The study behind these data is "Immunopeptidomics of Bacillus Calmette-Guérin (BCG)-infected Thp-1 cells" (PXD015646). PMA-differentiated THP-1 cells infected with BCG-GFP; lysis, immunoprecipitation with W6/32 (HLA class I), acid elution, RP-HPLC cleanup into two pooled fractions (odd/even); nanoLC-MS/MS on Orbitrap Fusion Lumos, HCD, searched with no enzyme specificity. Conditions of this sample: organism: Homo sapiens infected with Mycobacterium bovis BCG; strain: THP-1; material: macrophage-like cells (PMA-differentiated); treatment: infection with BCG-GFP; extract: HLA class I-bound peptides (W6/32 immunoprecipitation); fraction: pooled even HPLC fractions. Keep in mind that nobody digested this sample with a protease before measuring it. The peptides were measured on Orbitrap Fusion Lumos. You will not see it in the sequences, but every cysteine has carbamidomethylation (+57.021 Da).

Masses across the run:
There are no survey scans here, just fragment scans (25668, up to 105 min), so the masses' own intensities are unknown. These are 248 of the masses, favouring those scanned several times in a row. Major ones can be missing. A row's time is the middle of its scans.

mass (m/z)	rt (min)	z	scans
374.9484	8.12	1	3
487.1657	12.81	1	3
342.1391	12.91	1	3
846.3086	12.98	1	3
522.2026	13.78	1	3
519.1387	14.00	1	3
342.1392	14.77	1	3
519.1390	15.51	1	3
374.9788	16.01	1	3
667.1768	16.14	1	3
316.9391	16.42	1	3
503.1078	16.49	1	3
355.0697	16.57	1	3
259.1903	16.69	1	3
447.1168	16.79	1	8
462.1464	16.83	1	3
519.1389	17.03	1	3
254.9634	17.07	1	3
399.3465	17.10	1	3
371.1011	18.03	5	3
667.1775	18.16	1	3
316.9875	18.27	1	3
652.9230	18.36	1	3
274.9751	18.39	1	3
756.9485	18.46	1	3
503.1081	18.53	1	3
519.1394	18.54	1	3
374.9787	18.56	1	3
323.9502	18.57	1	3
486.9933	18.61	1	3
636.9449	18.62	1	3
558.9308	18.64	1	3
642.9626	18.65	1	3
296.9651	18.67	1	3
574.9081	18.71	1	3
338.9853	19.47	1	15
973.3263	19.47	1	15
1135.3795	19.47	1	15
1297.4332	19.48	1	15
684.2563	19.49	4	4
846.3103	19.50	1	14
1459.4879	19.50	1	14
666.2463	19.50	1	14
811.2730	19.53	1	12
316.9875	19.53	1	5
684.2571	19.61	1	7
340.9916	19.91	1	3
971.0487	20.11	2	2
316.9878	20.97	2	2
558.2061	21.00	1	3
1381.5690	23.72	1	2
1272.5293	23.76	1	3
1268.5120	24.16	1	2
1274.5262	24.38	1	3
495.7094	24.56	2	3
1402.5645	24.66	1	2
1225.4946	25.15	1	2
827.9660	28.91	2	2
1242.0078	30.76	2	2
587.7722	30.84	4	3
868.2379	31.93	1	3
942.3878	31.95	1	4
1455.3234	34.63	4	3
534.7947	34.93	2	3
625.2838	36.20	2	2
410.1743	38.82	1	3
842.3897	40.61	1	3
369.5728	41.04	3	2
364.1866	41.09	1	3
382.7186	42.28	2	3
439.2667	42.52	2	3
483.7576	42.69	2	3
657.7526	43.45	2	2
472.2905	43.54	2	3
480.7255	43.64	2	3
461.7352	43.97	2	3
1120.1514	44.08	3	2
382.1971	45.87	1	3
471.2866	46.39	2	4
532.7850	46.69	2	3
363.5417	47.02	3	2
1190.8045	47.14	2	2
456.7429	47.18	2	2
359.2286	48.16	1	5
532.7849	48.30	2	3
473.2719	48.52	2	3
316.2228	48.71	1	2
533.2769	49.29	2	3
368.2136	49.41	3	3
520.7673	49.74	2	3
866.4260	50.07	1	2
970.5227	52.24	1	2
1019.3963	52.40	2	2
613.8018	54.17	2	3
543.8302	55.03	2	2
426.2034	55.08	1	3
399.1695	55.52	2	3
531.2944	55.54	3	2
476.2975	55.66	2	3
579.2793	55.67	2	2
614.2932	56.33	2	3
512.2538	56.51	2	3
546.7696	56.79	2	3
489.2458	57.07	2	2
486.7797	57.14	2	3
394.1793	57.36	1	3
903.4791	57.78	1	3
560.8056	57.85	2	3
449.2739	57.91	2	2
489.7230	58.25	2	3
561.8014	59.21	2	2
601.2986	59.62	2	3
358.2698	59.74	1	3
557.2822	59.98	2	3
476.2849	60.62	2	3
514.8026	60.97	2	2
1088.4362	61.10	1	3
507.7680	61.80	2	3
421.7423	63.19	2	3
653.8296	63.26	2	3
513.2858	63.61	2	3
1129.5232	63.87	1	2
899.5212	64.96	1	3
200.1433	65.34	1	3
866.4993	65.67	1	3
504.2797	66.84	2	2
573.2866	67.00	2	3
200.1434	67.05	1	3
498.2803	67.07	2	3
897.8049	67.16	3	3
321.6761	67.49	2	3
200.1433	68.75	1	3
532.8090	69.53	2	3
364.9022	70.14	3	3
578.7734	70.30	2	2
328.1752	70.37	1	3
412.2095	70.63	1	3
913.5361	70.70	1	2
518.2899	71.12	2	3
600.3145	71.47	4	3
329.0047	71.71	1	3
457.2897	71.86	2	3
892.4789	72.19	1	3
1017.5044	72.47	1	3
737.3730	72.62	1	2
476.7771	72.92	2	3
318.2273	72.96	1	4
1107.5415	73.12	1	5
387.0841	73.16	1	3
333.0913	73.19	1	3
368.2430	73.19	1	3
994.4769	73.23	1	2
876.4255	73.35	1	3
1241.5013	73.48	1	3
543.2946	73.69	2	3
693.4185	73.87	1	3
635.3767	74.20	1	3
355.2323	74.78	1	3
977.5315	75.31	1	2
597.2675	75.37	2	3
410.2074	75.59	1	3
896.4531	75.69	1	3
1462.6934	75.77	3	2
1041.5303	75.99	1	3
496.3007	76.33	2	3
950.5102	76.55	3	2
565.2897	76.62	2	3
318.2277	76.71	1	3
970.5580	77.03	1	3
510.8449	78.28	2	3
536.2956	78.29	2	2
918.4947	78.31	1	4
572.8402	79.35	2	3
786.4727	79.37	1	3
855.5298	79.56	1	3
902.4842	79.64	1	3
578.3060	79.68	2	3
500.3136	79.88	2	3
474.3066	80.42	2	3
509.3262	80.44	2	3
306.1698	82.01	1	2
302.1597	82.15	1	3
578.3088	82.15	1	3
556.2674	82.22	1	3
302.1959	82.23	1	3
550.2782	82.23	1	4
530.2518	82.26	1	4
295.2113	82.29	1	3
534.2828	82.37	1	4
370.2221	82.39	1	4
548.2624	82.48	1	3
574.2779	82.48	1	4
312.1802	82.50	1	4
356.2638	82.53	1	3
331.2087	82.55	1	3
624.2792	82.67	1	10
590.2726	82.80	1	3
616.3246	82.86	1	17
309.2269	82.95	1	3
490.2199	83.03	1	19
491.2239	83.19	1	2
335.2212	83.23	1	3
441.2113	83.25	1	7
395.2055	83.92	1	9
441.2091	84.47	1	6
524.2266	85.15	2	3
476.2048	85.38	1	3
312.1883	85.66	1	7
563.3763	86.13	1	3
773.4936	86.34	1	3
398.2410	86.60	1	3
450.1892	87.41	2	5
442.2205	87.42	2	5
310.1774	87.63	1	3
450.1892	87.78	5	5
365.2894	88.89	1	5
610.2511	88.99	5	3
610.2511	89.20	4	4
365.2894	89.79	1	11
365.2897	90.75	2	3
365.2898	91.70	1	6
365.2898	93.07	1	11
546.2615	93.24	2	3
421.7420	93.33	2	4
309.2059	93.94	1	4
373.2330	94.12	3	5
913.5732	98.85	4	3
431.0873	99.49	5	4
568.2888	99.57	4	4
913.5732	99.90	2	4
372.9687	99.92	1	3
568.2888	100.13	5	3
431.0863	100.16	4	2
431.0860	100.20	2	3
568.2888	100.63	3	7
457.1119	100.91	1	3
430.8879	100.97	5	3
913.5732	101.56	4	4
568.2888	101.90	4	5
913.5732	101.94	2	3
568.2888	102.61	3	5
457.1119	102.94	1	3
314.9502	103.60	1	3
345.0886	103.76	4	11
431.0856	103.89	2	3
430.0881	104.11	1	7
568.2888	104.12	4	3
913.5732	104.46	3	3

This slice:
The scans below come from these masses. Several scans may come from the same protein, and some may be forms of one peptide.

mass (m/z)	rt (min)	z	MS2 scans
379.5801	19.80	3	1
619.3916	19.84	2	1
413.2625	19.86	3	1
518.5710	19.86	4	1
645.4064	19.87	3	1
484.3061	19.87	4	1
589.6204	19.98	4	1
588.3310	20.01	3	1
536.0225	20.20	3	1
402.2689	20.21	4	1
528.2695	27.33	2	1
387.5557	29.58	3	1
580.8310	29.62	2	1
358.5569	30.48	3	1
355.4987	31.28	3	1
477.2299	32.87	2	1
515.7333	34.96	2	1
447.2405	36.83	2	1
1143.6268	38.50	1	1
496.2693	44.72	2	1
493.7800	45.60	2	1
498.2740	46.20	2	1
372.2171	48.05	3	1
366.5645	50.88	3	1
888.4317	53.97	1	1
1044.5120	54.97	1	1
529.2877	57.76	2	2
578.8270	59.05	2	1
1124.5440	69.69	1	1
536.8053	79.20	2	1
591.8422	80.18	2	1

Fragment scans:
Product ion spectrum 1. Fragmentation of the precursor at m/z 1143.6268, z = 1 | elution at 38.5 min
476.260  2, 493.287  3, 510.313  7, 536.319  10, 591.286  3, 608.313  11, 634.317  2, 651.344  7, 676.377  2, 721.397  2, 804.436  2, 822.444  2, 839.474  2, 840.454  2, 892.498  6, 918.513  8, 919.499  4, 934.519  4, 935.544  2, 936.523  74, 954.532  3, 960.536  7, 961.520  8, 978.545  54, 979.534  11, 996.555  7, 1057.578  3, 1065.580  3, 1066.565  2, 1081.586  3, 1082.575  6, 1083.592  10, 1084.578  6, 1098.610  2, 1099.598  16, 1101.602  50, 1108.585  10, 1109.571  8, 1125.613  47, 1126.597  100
Possible identities:
1. [Gln->pyro-Glu]-QPKRDLTRF - 0.99
Annotated peaks: prec-NH3 at 1126.597; b8 at 978.545; prec-H2O at 1125.613; b5 at 608.313; y4 at 536.319; y7-NH3 at 918.513; b8-NH3 at 961.520; y5 at 651.344; b8-H2O at 960.536; b4 at 493.287; b5-NH3 at 591.286; b7 at 822.444; b6 at 721.397; y5-NH3 at 634.317; b7-H2O at 804.436; b4-NH3 at 476.260; y7 at 935.544

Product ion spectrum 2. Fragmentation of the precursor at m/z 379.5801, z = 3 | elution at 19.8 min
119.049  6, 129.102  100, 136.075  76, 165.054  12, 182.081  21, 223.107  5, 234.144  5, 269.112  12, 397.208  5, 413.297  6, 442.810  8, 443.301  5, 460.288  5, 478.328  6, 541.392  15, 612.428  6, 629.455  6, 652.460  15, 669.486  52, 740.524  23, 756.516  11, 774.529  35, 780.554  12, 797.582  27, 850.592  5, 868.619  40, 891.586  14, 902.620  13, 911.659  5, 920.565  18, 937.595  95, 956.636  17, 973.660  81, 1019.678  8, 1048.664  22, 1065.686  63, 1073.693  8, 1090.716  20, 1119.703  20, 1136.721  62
Possible identities:
1. AKKRKKKSY - 0.99
Annotated peaks: y7 at 937.595; imm(Y) at 136.075; y8 at 1065.686; prec at 1136.721; b7 at 868.619; b6 at 740.524; y8-NH3 at 1048.664; y1 at 182.081; y7-NH3 at 920.565; internal-KKRK at 541.392; y2 at 269.112; b5 at 612.428; b8++ at 478.328; internal-KKR at 413.297; y3 at 397.208

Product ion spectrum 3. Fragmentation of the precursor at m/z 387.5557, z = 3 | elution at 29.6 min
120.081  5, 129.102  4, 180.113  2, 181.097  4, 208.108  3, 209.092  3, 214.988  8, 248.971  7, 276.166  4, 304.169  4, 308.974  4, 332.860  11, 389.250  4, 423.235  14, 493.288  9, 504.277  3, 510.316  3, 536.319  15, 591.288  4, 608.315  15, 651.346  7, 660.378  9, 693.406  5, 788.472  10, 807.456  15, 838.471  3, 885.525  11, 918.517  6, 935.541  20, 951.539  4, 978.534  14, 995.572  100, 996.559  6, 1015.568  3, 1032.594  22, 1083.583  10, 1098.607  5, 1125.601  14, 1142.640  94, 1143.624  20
Compared with scan 1, the neutral mass is about 17.03 Da heavier. Shared peaks include scan 1's y4, y5 and y7. Moved by the same mass: that scan's b4 to 510.316, b8 to 995.572.
Possible identities:
1. QPKRDLTRF - 0.99
Annotated peaks: b8 at 995.572; y8 at 1032.594; y7 at 935.541; b5-NH3 at 608.315; y4 at 536.319; y3 at 423.235; b4-NH3 at 493.288; y5 at 651.346; y7-NH3 at 918.517; imm(F) at 120.081; b5-H2O++ at 304.169; b2-H2O at 208.108; b4 at 510.316; b2-NH3 at 209.092; y8-NH3 at 1015.568

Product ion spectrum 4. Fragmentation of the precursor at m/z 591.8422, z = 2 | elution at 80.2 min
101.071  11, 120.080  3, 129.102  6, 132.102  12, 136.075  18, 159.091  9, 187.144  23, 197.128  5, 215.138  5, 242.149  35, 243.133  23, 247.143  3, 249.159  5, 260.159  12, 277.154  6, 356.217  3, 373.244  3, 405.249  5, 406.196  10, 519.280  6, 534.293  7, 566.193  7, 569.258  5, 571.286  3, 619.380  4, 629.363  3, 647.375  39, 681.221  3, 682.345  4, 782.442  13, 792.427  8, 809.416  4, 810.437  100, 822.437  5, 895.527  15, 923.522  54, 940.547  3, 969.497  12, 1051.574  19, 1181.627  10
Possible identities:
1. KLYELYLQL - 0.99
Annotated peaks: b6 at 810.437; b7 at 923.522; b5 at 647.375; y2-H2O at 242.149; y2-NH3 at 243.133; b8 at 1051.574; imm(Y) at 136.075; a7 at 895.527; a6 at 782.442; y1 at 132.102; y2 at 260.159; imm(Q) at 101.071; internal-LYE at 406.196; b6-H2O at 792.427; b4 at 534.293; y4-NH3 at 519.280; internal-LY at 277.154; internal-LY-CO at 249.159; b3 at 405.249; internal-YELY at 569.258; a5 at 619.380; y3-NH3 at 356.217; y3 at 373.244; b5-H2O at 629.363

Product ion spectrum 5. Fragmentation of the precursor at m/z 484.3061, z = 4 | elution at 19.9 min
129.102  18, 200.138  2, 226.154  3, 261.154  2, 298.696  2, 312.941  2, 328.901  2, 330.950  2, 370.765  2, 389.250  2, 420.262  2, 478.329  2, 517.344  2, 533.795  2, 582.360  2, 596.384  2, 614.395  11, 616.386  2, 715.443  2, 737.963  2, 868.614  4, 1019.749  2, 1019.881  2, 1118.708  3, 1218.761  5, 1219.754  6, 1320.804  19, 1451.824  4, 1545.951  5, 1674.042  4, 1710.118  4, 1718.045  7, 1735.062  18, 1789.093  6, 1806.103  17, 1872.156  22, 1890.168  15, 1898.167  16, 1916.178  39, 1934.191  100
Compared with scan 2, the neutral mass is about 797.48 Da heavier. Shared peaks include scan 2's b7 and b8++. Moved by the same mass: scan 2's y7 to 1735.062 (y14 here).
Possible identities:
1. AKKRKKKSYTTPKKNK - 0.99
Annotated peaks: prec at 1934.191; b11 at 1320.804; y1-H2O at 129.102; y14 at 1735.062; y5 at 614.395; y14-NH3 at 1718.045; b10 at 1219.754; b13 at 1545.951; b14 at 1674.042; b7 at 868.614; b9 at 1118.708; y4 at 517.344; y2 at 261.154; y6 at 715.443; b6++ at 370.765; b2 at 200.138; b8++ at 478.329; y3 at 389.250; y9++ at 533.795

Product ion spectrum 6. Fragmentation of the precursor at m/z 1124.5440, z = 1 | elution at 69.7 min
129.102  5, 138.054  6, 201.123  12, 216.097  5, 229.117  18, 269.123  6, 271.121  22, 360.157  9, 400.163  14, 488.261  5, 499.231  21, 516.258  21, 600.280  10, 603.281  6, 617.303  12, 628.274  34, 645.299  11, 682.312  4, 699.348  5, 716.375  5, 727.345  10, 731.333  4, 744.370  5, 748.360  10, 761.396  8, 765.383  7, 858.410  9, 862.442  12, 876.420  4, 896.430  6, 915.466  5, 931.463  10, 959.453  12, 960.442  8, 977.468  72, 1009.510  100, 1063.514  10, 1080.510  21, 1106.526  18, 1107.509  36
Possible identities:
1. DLMREVNTF - 0.99
Annotated peaks: y8 at 1009.510; prec-NH3 at 1107.509; b5-NH3 at 628.274; b4 at 516.258; b4-NH3 at 499.231; b2 at 229.117; prec-H2O at 1106.526; b8 at 959.453; a5 at 617.303; a2 at 201.123; b5 at 645.299; a8 at 931.463; b6-NH3 at 727.345; y6-NH3 at 748.360; b7 at 858.410; b3 at 360.157; y6 at 765.383; y7 at 896.430; b6 at 744.370; internal-NT at 216.097; a6 at 716.375; a4 at 488.261

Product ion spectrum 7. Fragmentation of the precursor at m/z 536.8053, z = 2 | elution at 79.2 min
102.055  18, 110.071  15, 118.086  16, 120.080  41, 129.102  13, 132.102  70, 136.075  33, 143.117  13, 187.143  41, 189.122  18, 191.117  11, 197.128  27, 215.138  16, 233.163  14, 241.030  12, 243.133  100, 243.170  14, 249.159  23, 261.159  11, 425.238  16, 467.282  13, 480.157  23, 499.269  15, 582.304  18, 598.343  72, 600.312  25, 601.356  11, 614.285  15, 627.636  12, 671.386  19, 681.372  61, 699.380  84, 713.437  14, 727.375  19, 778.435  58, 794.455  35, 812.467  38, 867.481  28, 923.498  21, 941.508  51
Possible identities:
1. TLFHTVLEL - 0.99
Annotated peaks: y2-H2O at 243.133; b6 at 699.380; y1 at 132.102; b6-H2O at 681.372; b8 at 941.508; imm(F) at 120.080; a2 at 187.143; b7 at 812.467; b7-H2O at 794.455; b2-H2O at 197.128; b5 at 600.312; b8-H2O at 923.498; a6 at 671.386; b5-H2O at 582.304; imm(E) at 102.055; b2 at 215.138; b4 at 499.269; imm(H) at 110.071; internal-LF-CO at 233.163; internal-LF at 261.159

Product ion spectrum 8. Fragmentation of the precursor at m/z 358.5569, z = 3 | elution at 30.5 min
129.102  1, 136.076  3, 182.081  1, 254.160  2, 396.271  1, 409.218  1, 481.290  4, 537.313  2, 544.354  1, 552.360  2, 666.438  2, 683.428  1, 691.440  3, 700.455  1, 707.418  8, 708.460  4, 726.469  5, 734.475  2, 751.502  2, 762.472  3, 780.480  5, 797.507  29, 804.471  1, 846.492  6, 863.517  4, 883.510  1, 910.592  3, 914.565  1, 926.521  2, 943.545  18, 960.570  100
Possible identities:
1. LPRGLKRAY - 0.99
Annotated peaks: y8 at 960.570; y8-NH3 at 943.545; y6 at 707.418; y7-NH3 at 846.492; internal-PRGLKR at 708.460; y7 at 863.517; imm(Y) at 136.076; y4 at 537.313; internal-PR at 254.160; internal-PRGLK at 552.360; y3 at 409.218; y1 at 182.081

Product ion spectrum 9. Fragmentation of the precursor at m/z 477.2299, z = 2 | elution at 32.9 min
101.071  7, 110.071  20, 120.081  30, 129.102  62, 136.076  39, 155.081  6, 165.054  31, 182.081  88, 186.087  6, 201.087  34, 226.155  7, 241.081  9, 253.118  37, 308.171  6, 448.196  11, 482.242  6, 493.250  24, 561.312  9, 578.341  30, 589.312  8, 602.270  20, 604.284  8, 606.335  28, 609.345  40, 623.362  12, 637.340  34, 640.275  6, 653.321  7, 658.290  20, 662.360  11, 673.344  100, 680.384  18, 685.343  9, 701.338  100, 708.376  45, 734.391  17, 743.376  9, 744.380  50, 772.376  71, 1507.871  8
Possible identities:
1. SGM[Oxidation]RPGVAY - 0.99
Annotated peaks: b7 at 701.338; a7 at 673.344; y1 at 182.081; b8 at 772.376; a8 at 744.380; b8-CH4SO at 708.376; imm(Y) at 136.076; y2 at 253.118; b7-CH4SO at 637.340; b6 at 602.270; y6 at 662.360; b4 at 448.196

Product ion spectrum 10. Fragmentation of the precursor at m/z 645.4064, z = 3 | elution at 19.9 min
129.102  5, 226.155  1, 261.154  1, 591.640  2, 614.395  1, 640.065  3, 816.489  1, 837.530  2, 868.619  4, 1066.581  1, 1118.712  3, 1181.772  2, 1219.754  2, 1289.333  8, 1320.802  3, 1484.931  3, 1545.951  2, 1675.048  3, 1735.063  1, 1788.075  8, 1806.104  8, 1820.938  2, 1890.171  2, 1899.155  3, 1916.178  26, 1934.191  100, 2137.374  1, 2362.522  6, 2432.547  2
The same neutral mass as scan 5, at another charge and at about the same time. Shared peaks include that scan's b7, b9, b10, b11, b13, y2, y5 and y14.
Possible identities:
1. AKKRKKKSYTTPKKNK - 0.90
Annotated peaks: prec at 1934.191; b15 at 1788.075; y1-H2O at 129.102; b7 at 868.619; b9 at 1118.712; b11 at 1320.802; b14++ at 837.530; b10 at 1219.754; b13 at 1545.951; y9 at 1066.581; y14 at 1735.063; y2 at 261.154; y5 at 614.395; y7 at 816.489

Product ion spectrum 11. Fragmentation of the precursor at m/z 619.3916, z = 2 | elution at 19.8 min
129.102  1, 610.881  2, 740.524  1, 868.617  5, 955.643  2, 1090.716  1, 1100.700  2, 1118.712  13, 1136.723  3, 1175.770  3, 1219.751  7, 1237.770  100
Possible identities:
1. AKKRKKKSYT - 0.90
Annotated peaks: prec at 1237.770; b9 at 1118.712; b7 at 868.617; b9-H2O at 1100.700; b8 at 955.643; prec-NH3++ at 610.881; b6 at 740.524; a9 at 1090.716

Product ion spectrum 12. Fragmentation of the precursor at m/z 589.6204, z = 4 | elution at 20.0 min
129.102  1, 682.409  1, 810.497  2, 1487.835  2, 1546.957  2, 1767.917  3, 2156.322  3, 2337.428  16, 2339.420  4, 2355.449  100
Relative to scan 10, this peptide measures about 421.26 Da heavier. Shifted by that mass: scan 10's y2 to 682.409 (y5 here), y9 to 1487.835 (y12 here), y14 to 2156.322 (y17 here).
Possible identities:
1. AKKRKKKSYTTPKKNKHKR - 0.60
Annotated peaks: prec at 2355.449; y17 at 2156.322; y12 at 1487.835; y6 at 810.497; y5 at 682.409

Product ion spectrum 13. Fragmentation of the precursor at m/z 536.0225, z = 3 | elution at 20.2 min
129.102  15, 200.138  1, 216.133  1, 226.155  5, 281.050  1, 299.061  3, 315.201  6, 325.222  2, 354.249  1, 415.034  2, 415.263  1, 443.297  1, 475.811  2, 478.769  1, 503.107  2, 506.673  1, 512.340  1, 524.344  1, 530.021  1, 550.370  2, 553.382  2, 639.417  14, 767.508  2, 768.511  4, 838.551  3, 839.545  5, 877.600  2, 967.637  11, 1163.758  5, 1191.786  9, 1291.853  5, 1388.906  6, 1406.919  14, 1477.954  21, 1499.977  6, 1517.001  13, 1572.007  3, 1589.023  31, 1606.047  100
Possible identities:
1. KASKPKKAKPVKPKA - 0.99
Annotated peaks: prec at 1606.047; y14 at 1477.954; y6 at 639.417; y13 at 1406.919; b14 at 1517.001; b9 at 967.637; y11 at 1191.786; b14-NH3 at 1499.977; y3 at 315.201; b13 at 1388.906; b12 at 1291.853; b8 at 839.545; b11 at 1163.758; internal-KP at 226.155; b7 at 768.511; y8 at 838.551; y7 at 767.508; b9-NH3++ at 475.811; internal-PKKAK at 553.382; internal-KPV at 325.222; internal-PVKPK at 550.370; b4 at 415.263; b2 at 200.138; prec-H2O+++ at 530.021; y4 at 443.297; internal-SK at 216.133; internal-KPK at 354.249

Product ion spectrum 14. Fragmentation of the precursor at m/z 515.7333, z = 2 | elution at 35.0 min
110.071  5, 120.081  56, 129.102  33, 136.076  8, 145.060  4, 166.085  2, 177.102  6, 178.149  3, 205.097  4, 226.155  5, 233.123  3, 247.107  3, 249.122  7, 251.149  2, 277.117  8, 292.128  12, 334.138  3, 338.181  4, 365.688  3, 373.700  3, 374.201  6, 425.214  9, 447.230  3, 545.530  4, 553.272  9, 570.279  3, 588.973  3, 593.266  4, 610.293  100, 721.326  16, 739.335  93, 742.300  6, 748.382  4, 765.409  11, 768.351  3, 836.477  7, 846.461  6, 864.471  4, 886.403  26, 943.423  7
Possible identities:
1. SGFEGQSRY - 0.99
Annotated peaks: y5 at 610.293; y6 at 739.335; imm(F) at 120.081; y7 at 886.403; y6-H2O at 721.326; b3 at 292.128; y4 at 553.272; y3 at 425.214; imm(Y) at 136.076; internal-FE at 277.117; internal-FE-CO at 249.122; y8 at 943.423; internal-GF-CO at 177.102; b2 at 145.060; y5-NH3 at 593.266; internal-GF at 205.097; y2 at 338.181; internal-GFE at 334.138

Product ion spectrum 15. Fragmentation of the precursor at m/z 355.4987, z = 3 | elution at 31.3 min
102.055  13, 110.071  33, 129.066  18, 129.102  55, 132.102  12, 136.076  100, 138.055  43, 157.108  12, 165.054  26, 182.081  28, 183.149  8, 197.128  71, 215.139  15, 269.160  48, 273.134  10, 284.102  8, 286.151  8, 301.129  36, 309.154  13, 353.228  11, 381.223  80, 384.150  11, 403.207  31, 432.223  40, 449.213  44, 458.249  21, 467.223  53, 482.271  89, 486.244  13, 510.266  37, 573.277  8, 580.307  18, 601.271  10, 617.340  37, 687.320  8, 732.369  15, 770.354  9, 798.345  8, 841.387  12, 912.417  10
Possible identities:
1. AM[Oxidation]NDGKYHL - 0.99
Annotated peaks: imm(Y) at 136.076; y2 at 269.160; y3 at 432.223; y5 at 617.340; imm(H) at 110.071; y6 at 732.369; internal-GKYH at 486.244; y1 at 132.102; b4-CH4SO at 384.150

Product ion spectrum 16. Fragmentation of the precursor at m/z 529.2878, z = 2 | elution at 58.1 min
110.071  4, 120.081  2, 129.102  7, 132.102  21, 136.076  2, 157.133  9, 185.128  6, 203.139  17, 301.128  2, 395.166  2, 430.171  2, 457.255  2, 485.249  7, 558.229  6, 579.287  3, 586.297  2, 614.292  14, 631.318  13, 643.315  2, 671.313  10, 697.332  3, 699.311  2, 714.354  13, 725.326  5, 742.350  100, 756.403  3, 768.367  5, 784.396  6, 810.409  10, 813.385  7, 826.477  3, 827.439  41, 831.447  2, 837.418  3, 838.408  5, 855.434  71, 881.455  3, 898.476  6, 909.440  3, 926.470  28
Possible identities:
1. ALYHEQLAL - 0.99
Annotated peaks: b6 at 742.350; b7 at 855.434; a7 at 827.439; b8 at 926.470; y1 at 132.102; y2 at 203.139; b5 at 614.292; a6 at 714.354; a2 at 157.133; b4 at 485.249; internal-YHEQ at 558.229; a8 at 898.476; b2 at 185.128; b7-NH3 at 838.408; b6-NH3 at 725.326; imm(H) at 110.071; b7-H2O at 837.418; b8-NH3 at 909.440; a4 at 457.255; a5 at 586.297; internal-YHE at 430.171; imm(Y) at 136.076; internal-HEQ at 395.166; internal-YH at 301.128

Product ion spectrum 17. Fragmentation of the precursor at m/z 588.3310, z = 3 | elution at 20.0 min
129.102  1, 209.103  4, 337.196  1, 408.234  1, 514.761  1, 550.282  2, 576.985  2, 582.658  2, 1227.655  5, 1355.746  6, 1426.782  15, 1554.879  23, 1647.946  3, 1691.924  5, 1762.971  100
Possible identities:
1. AHKAKKAAPGAAGSRRAD - 0.90
Annotated peaks: prec at 1762.971; y16 at 1554.879; y15 at 1426.782; y14 at 1355.746; y17 at 1691.924; y13 at 1227.655; b2 at 209.103; y12++ at 550.282; prec-NH3+++ at 582.658; b4 at 408.234; b3 at 337.196; y11++ at 514.761

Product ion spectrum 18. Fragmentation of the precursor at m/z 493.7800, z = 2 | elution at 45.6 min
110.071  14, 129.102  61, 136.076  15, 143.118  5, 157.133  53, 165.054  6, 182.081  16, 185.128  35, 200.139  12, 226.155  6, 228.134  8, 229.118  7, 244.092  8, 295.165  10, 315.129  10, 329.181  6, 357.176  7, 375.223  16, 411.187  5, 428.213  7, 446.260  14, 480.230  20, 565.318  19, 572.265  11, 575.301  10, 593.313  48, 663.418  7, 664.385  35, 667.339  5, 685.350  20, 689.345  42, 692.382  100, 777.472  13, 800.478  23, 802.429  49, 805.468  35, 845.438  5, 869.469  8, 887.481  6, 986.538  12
Possible identities:
1. ALLNEAKEV - 0.99
Annotated peaks: a2 at 157.133; y7 at 802.429; y6 at 689.345; b2 at 185.128; y3 at 375.223; y4 at 446.260; internal-NEA at 315.129; y5 at 575.301; b8 at 869.469; y2-H2O at 229.118; internal-LNEA at 428.213; internal-LNE at 357.176; internal-EAK at 329.181

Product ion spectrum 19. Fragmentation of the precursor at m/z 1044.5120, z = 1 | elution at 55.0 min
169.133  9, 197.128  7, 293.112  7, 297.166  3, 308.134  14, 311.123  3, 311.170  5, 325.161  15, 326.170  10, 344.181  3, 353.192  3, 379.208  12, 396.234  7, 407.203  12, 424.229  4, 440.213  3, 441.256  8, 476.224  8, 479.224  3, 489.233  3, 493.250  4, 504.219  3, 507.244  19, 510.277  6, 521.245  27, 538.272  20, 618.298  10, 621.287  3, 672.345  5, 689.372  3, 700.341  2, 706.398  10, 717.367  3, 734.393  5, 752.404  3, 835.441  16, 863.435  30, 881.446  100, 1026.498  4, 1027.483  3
Possible identities:
1. [Gln->pyro-Glu]-QGRVNPVEY - 0.99
Annotated peaks: b8 at 863.435; b5-NH3 at 521.245; b5 at 538.272; y4 at 507.244; a8 at 835.441; b3 at 325.161; b4-NH3 at 407.203; a7 at 706.398; b6-NH3 at 618.298; internal-PVE at 326.170; a4 at 396.234; y2-H2O at 293.112; a5 at 510.277; internal-VNP at 311.170; b7 at 734.393; b4 at 424.229; prec-H2O at 1026.498; b7-NH3 at 717.367; internal-NPVE at 440.213; y4-H2O at 489.233; prec-NH3 at 1027.483; y2 at 311.123; y5 at 621.287; a3 at 297.166

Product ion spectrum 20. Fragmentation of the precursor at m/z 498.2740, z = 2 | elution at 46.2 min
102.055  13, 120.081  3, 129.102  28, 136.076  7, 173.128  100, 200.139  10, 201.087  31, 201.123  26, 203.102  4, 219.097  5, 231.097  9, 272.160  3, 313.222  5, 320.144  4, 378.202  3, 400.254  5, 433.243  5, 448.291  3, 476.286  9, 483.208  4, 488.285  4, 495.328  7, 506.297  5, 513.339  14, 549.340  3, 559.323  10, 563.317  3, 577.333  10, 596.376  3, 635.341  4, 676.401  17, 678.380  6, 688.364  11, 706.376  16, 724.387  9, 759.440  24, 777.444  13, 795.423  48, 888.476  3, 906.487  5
Possible identities:
1. SLAKIYTEA - 0.99
Annotated peaks: a2 at 173.128; y7 at 795.423; y2-H2O at 201.087; b2 at 201.123; b7-H2O at 759.440; b6 at 676.401; y6-H2O at 706.376; b5 at 513.339; b7 at 777.444; imm(E) at 102.055; internal-AK at 200.139; y6 at 724.387; internal-AKIY at 476.286; internal-TE at 231.097; b5-H2O at 495.328; imm(Y) at 136.076; b8 at 906.487; internal-LAK at 313.222; b4 at 400.254; internal-KIYT at 506.297; y2 at 219.097; internal-TE-CO at 203.102; y3 at 320.144; y4 at 483.208; b3 at 272.160; internal-IYT at 378.202; b8-H2O at 888.476

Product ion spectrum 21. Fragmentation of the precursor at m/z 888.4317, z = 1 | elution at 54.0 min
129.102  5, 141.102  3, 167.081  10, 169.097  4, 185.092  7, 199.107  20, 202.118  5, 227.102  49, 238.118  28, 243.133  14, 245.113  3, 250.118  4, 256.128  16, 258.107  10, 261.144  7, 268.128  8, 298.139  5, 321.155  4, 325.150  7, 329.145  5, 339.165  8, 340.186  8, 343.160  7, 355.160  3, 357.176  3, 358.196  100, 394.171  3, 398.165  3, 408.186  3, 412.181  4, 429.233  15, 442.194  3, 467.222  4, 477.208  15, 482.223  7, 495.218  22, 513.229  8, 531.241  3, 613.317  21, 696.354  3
Possible identities:
1. SSTPSAPEL - 0.99
Annotated peaks: y3 at 358.196; internal-PSA-H2O at 238.118; y6 at 613.317; internal-PSA at 256.128; y4 at 429.233; y2-H2O at 243.133; y3-H2O at 340.186; b6-H2O at 513.229; internal-PSAPE at 482.223; y2 at 261.144; internal-APE at 298.139; internal-TPSA at 357.176; b4-H2O at 355.160; b6 at 531.241; b5-H2O at 442.194; y7-H2O at 696.354

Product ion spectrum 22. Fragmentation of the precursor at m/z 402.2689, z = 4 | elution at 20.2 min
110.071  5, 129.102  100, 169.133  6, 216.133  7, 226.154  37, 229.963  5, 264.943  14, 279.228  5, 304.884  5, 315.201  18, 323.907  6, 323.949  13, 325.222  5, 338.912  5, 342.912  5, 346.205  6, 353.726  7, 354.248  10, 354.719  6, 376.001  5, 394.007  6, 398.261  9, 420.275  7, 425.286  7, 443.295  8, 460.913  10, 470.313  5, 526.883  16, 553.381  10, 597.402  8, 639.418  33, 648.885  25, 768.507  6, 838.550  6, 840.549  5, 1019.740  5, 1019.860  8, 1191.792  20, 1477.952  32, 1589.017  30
The same neutral mass as scan 13, in a different charge state and at about the same time. Shared peaks include that scan's b7, y3, y4, y6, y8, y11 and y14.
Possible identities:
1. KASKPKKAKPVKPKA - 0.99
Annotated peaks: y6 at 639.418; y14 at 1477.952; y11 at 1191.792; y3 at 315.201; internal-PKKAK at 553.381; internal-KPK at 354.248; y4 at 443.295; b8++ at 420.275; y4-H2O at 425.286; b7 at 768.507; y8 at 838.550; internal-KPV at 325.222

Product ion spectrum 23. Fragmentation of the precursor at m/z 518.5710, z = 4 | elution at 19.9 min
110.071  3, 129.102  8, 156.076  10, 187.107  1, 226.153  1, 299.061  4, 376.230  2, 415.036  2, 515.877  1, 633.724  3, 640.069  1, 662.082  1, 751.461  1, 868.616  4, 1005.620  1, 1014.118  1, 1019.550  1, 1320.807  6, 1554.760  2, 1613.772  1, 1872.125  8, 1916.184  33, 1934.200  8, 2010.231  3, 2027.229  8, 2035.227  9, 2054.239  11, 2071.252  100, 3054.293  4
Relative to scan 10, this peptide measures about 137.06 Da heavier. The peaks in common include that scan's b7 and b11. Shifted by that mass: scan 10's y5 to 751.461 (y6 here), y14 to 1872.125 (y15 here).
Possible identities:
1. AKKRKKKSYTTPKKNKH - 0.90
Annotated peaks: prec at 2071.252; b16 at 1916.184; y1 at 156.076; y15 at 1872.125; b11 at 1320.807; b7 at 868.616; imm(H) at 110.071; y6++ at 376.230; y6 at 751.461

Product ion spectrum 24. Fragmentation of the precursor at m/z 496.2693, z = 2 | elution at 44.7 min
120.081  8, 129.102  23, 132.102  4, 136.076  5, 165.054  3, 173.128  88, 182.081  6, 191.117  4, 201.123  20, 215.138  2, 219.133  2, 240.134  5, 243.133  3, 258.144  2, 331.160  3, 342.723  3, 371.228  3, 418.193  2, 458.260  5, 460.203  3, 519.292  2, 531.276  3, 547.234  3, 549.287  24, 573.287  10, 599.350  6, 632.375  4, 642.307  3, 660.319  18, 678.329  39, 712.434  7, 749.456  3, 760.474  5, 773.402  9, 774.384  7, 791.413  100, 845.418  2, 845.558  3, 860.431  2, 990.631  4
Possible identities:
1. IEKSDSLSL - 0.50
2. SIIEKSDSL - 0.40
Another sequence also explains some of the peaks.
Annotated peaks for the first candidate: y2-H2O at 201.123; b6 at 660.319; b5 at 573.287; b7 at 773.402; b4 at 458.260; y1 at 132.102; b6-H2O at 642.307; b3 at 371.228; b2 at 243.133; y2 at 219.133; b8 at 860.431; a2 at 215.138

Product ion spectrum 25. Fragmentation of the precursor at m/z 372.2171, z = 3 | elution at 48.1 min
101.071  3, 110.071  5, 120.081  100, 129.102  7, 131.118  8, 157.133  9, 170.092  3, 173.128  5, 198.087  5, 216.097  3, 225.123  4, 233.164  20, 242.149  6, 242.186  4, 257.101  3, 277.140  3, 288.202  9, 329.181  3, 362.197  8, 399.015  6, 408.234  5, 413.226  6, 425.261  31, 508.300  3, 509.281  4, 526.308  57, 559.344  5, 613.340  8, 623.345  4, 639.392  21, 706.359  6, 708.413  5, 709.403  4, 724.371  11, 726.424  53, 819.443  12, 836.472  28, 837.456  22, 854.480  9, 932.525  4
Possible identities:
1. FLQSLTHRL - 0.99
Annotated peaks: imm(F) at 120.081; y4 at 526.308; y6 at 726.424; y3 at 425.261; y7-H2O at 836.472; y7-NH3 at 837.456; y5 at 639.392; a2 at 233.164; y7 at 854.480; y2 at 288.202; internal-LQ at 242.149; y6-H2O at 708.413; internal-QS-H2O at 198.087; imm(H) at 110.071; y3-NH3 at 408.234; y4-NH3 at 509.281; y6-NH3 at 709.403; internal-LQS at 329.181; imm(Q) at 101.071; internal-QS at 216.097; y4-H2O at 508.300

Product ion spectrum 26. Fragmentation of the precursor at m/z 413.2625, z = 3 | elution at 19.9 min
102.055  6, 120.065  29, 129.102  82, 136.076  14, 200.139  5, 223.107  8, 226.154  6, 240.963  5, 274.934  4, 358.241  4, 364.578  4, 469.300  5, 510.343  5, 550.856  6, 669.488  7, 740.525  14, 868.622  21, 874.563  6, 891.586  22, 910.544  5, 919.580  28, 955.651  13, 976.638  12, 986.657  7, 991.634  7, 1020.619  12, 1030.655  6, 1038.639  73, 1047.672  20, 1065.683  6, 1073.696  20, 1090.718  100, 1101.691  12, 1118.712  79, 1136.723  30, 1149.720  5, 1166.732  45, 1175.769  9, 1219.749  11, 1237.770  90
Same neutral mass as scan 11, in a different charge state and at about the same time. Recurring here: scan 11's b6, b7, b8 and b9.
Possible identities:
1. AKKRKKKSYT - 0.99
Annotated peaks: a9 at 1090.718; prec at 1237.770; b9 at 1118.712; y8 at 1038.639; y9 at 1166.732; y1 at 120.065; b7 at 868.622; imm(Y) at 136.076; b6 at 740.525; b8 at 955.651; y8-H2O at 1020.619; b9-NH3 at 1101.691; b9-H2O++ at 550.856; y1-H2O at 102.055; b2 at 200.139; y7 at 910.544

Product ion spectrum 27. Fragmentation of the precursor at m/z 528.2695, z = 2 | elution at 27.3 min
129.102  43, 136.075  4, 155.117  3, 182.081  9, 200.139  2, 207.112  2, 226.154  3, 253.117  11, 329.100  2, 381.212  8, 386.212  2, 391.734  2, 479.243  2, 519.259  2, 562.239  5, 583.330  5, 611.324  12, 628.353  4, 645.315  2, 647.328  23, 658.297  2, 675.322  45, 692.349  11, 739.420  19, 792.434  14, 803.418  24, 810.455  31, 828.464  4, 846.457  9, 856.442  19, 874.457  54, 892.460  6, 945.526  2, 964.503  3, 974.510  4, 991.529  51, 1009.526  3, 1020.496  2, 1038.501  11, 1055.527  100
Possible identities:
1. NGRM[Oxidation]SIKAY - 0.99
Annotated peaks: prec at 1055.527; b8 at 874.457; b6 at 675.322; b8-CH4SO at 810.455; b7 at 803.418; a6 at 647.328; b8-H2O at 856.442; b7-CH4SO at 739.420; b6-CH4SO at 611.324; y2 at 253.117; y1 at 182.081; a8 at 846.457; y3 at 381.212; b5 at 562.239; imm(Y) at 136.075; b6-NH3 at 658.297; prec-H2O++ at 519.259

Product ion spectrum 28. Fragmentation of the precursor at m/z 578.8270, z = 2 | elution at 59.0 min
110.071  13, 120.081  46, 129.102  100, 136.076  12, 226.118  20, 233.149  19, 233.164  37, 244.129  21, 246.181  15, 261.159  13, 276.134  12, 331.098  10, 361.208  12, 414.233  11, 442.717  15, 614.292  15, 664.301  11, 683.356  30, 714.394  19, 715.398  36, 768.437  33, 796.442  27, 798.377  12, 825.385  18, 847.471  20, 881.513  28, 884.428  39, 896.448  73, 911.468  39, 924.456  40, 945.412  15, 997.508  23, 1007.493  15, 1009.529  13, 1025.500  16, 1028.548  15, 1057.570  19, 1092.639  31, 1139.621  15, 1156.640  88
Possible identities:
1. KM[Oxidation]FFLIDKV - 0.99
Annotated peaks: prec at 1156.640; imm(F) at 120.081; b7 at 911.468; b5 at 683.356; y7 at 881.513; b6 at 796.442; b7-CH4SO at 847.471; y8 at 1028.548; y2 at 246.181; y3 at 361.208; b2 at 276.134
Apparently also in the isolation window: FLSEHPNVTL/2 at m/z 578.80, with y2 at 233.149; b2 at 261.159; b5 at 614.292; b7 at 825.385; y8 at 896.448; b8 at 924.456; y9 at 1009.529; b9 at 1025.500

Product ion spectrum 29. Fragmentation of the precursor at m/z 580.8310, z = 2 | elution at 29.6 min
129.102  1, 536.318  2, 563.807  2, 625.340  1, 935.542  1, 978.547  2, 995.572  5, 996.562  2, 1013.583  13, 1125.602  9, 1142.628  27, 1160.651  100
Same neutral mass as scan 3, at another charge and at about the same time. Recurring here: that scan's b8, y4 and y7.
Possible identities:
1. QPKRDLTRF - 0.90
Annotated peaks: prec at 1160.651; b8 at 995.572; b8-NH3 at 978.547; y4 at 536.318; b5 at 625.340; y7 at 935.542

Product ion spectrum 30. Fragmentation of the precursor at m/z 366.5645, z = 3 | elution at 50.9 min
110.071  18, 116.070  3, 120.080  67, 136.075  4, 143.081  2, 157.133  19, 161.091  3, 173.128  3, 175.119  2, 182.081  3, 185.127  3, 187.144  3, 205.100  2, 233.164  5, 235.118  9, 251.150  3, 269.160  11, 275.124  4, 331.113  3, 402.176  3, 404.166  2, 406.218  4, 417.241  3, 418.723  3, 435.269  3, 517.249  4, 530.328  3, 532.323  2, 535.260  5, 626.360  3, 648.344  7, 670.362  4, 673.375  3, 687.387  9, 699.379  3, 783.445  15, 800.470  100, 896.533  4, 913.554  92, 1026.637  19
Possible identities:
1. ALLNRLERI - 0.99
Annotated peaks: y6 at 800.470; y7 at 913.554; a2 at 157.133; y8 at 1026.637; y6-NH3 at 783.445; y7-NH3 at 896.533; y3 at 417.241; b2 at 185.127; y4 at 530.328

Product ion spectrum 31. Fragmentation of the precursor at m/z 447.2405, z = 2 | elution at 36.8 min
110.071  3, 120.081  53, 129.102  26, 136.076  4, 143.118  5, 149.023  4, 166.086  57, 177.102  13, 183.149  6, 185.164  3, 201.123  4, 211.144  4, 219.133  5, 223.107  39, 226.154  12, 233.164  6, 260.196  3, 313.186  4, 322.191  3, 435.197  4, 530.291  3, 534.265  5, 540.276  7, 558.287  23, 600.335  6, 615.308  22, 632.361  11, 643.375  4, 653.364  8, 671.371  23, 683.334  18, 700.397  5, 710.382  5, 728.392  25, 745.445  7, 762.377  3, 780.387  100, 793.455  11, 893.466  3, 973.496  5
Possible identities:
1. LPKSSSAGF - 0.99
Annotated peaks: y8 at 780.387; y1 at 166.086; imm(F) at 120.081; y2 at 223.107; b8 at 728.392; b7 at 671.371; internal-PKSSSA at 558.287; y7 at 683.334; internal-PK at 226.154; b7-H2O at 653.364; a2 at 183.149; b6 at 600.335; b8-H2O at 710.382; a8 at 700.397; b2 at 211.144; a7 at 643.375; internal-PKS at 313.186; prec at 893.466; y8-H2O at 762.377

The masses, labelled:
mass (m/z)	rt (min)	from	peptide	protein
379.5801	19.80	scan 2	AKKRKKKSY	RPS27A
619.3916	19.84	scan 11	AKKRKKKSYT	RPS27A
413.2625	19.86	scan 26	AKKRKKKSYT	RPS27A
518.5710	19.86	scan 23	AKKRKKKSYTTPKKNKH	RPS27A
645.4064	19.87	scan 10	AKKRKKKSYTTPKKNK	RPS27A
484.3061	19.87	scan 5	AKKRKKKSYTTPKKNK	RPS27A
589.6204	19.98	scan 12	AKKRKKKSYTTPKKNKHKR (uncertain)	RPS27A, if the peptide is right
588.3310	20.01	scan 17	AHKAKKAAPGAAGSRRAD	H1-10
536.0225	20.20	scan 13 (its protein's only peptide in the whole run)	KASKPKKAKPVKPKA	H1-0 (rests on one peptide)
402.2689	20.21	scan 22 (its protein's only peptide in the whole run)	KASKPKKAKPVKPKA	H1-0 (rests on one peptide)
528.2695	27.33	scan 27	NGRM[Oxidation]SIKAY	EIF3F
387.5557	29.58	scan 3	QPKRDLTRF	RPL7A
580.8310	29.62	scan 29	QPKRDLTRF	RPL7A
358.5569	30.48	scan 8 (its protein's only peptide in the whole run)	LPRGLKRAY	FBXL6 (rests on one peptide)
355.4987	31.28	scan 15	AM[Oxidation]NDGKYHL	ANAPC5
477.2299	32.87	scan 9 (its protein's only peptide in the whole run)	SGM[Oxidation]RPGVAY	AGTPBP1 (rests on one peptide)
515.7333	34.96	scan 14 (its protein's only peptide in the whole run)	SGFEGQSRY	KMT5B (rests on one peptide)
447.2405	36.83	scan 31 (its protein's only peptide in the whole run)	LPKSSSAGF	NUP153 (rests on one peptide)
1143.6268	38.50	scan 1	[Gln->pyro-Glu]-QPKRDLTRF	RPL7A
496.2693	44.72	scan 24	IEKSDSLSL (uncertain)	-
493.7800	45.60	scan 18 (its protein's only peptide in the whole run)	ALLNEAKEV	RICTOR (rests on one peptide)
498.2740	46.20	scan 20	SLAKIYTEA	H1-10
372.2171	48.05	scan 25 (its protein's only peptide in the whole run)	FLQSLTHRL	TOMM40L (rests on one peptide)
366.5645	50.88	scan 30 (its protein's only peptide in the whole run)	ALLNRLERI	AFTPH (rests on one peptide)
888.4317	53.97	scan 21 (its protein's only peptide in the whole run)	SSTPSAPEL	PHKB (rests on one peptide)
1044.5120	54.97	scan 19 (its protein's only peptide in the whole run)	[Gln->pyro-Glu]-QGRVNPVEY	SMPD4 (rests on one peptide)
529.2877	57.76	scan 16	ALYHEQLAL	UTP20
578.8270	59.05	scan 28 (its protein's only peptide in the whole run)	KM[Oxidation]FFLIDKV	MX1 (rests on one peptide)
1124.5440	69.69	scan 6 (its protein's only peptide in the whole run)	DLMREVNTF	DGUOK (rests on one peptide)
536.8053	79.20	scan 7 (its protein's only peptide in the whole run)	TLFHTVLEL	ARHGAP31 (rests on one peptide)
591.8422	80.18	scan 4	KLYELYLQL	UTP20

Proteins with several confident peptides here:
- Scans 2, 5, 10, 11, 23 and 26: 4 peptides of Ubiquitin-ribosomal protein eS31 fusion protein (RPS27A, P62979, Homo sapiens). These scans cover residues 77-93 of its 156 residues. Scan 12 may belong here too.
- Scans 4 and 16: 2 peptides of Small subunit processome component 20 homolog (UTP20, O75691, Homo sapiens). These scans cover residues 799-807 and 936-944 of its 2785 residues.
- Scans 17 and 20: 2 peptides of Histone H1.10 (H1-10, Q92522, Homo sapiens). These scans cover residues 66-74 and 141-158 of its 213 residues.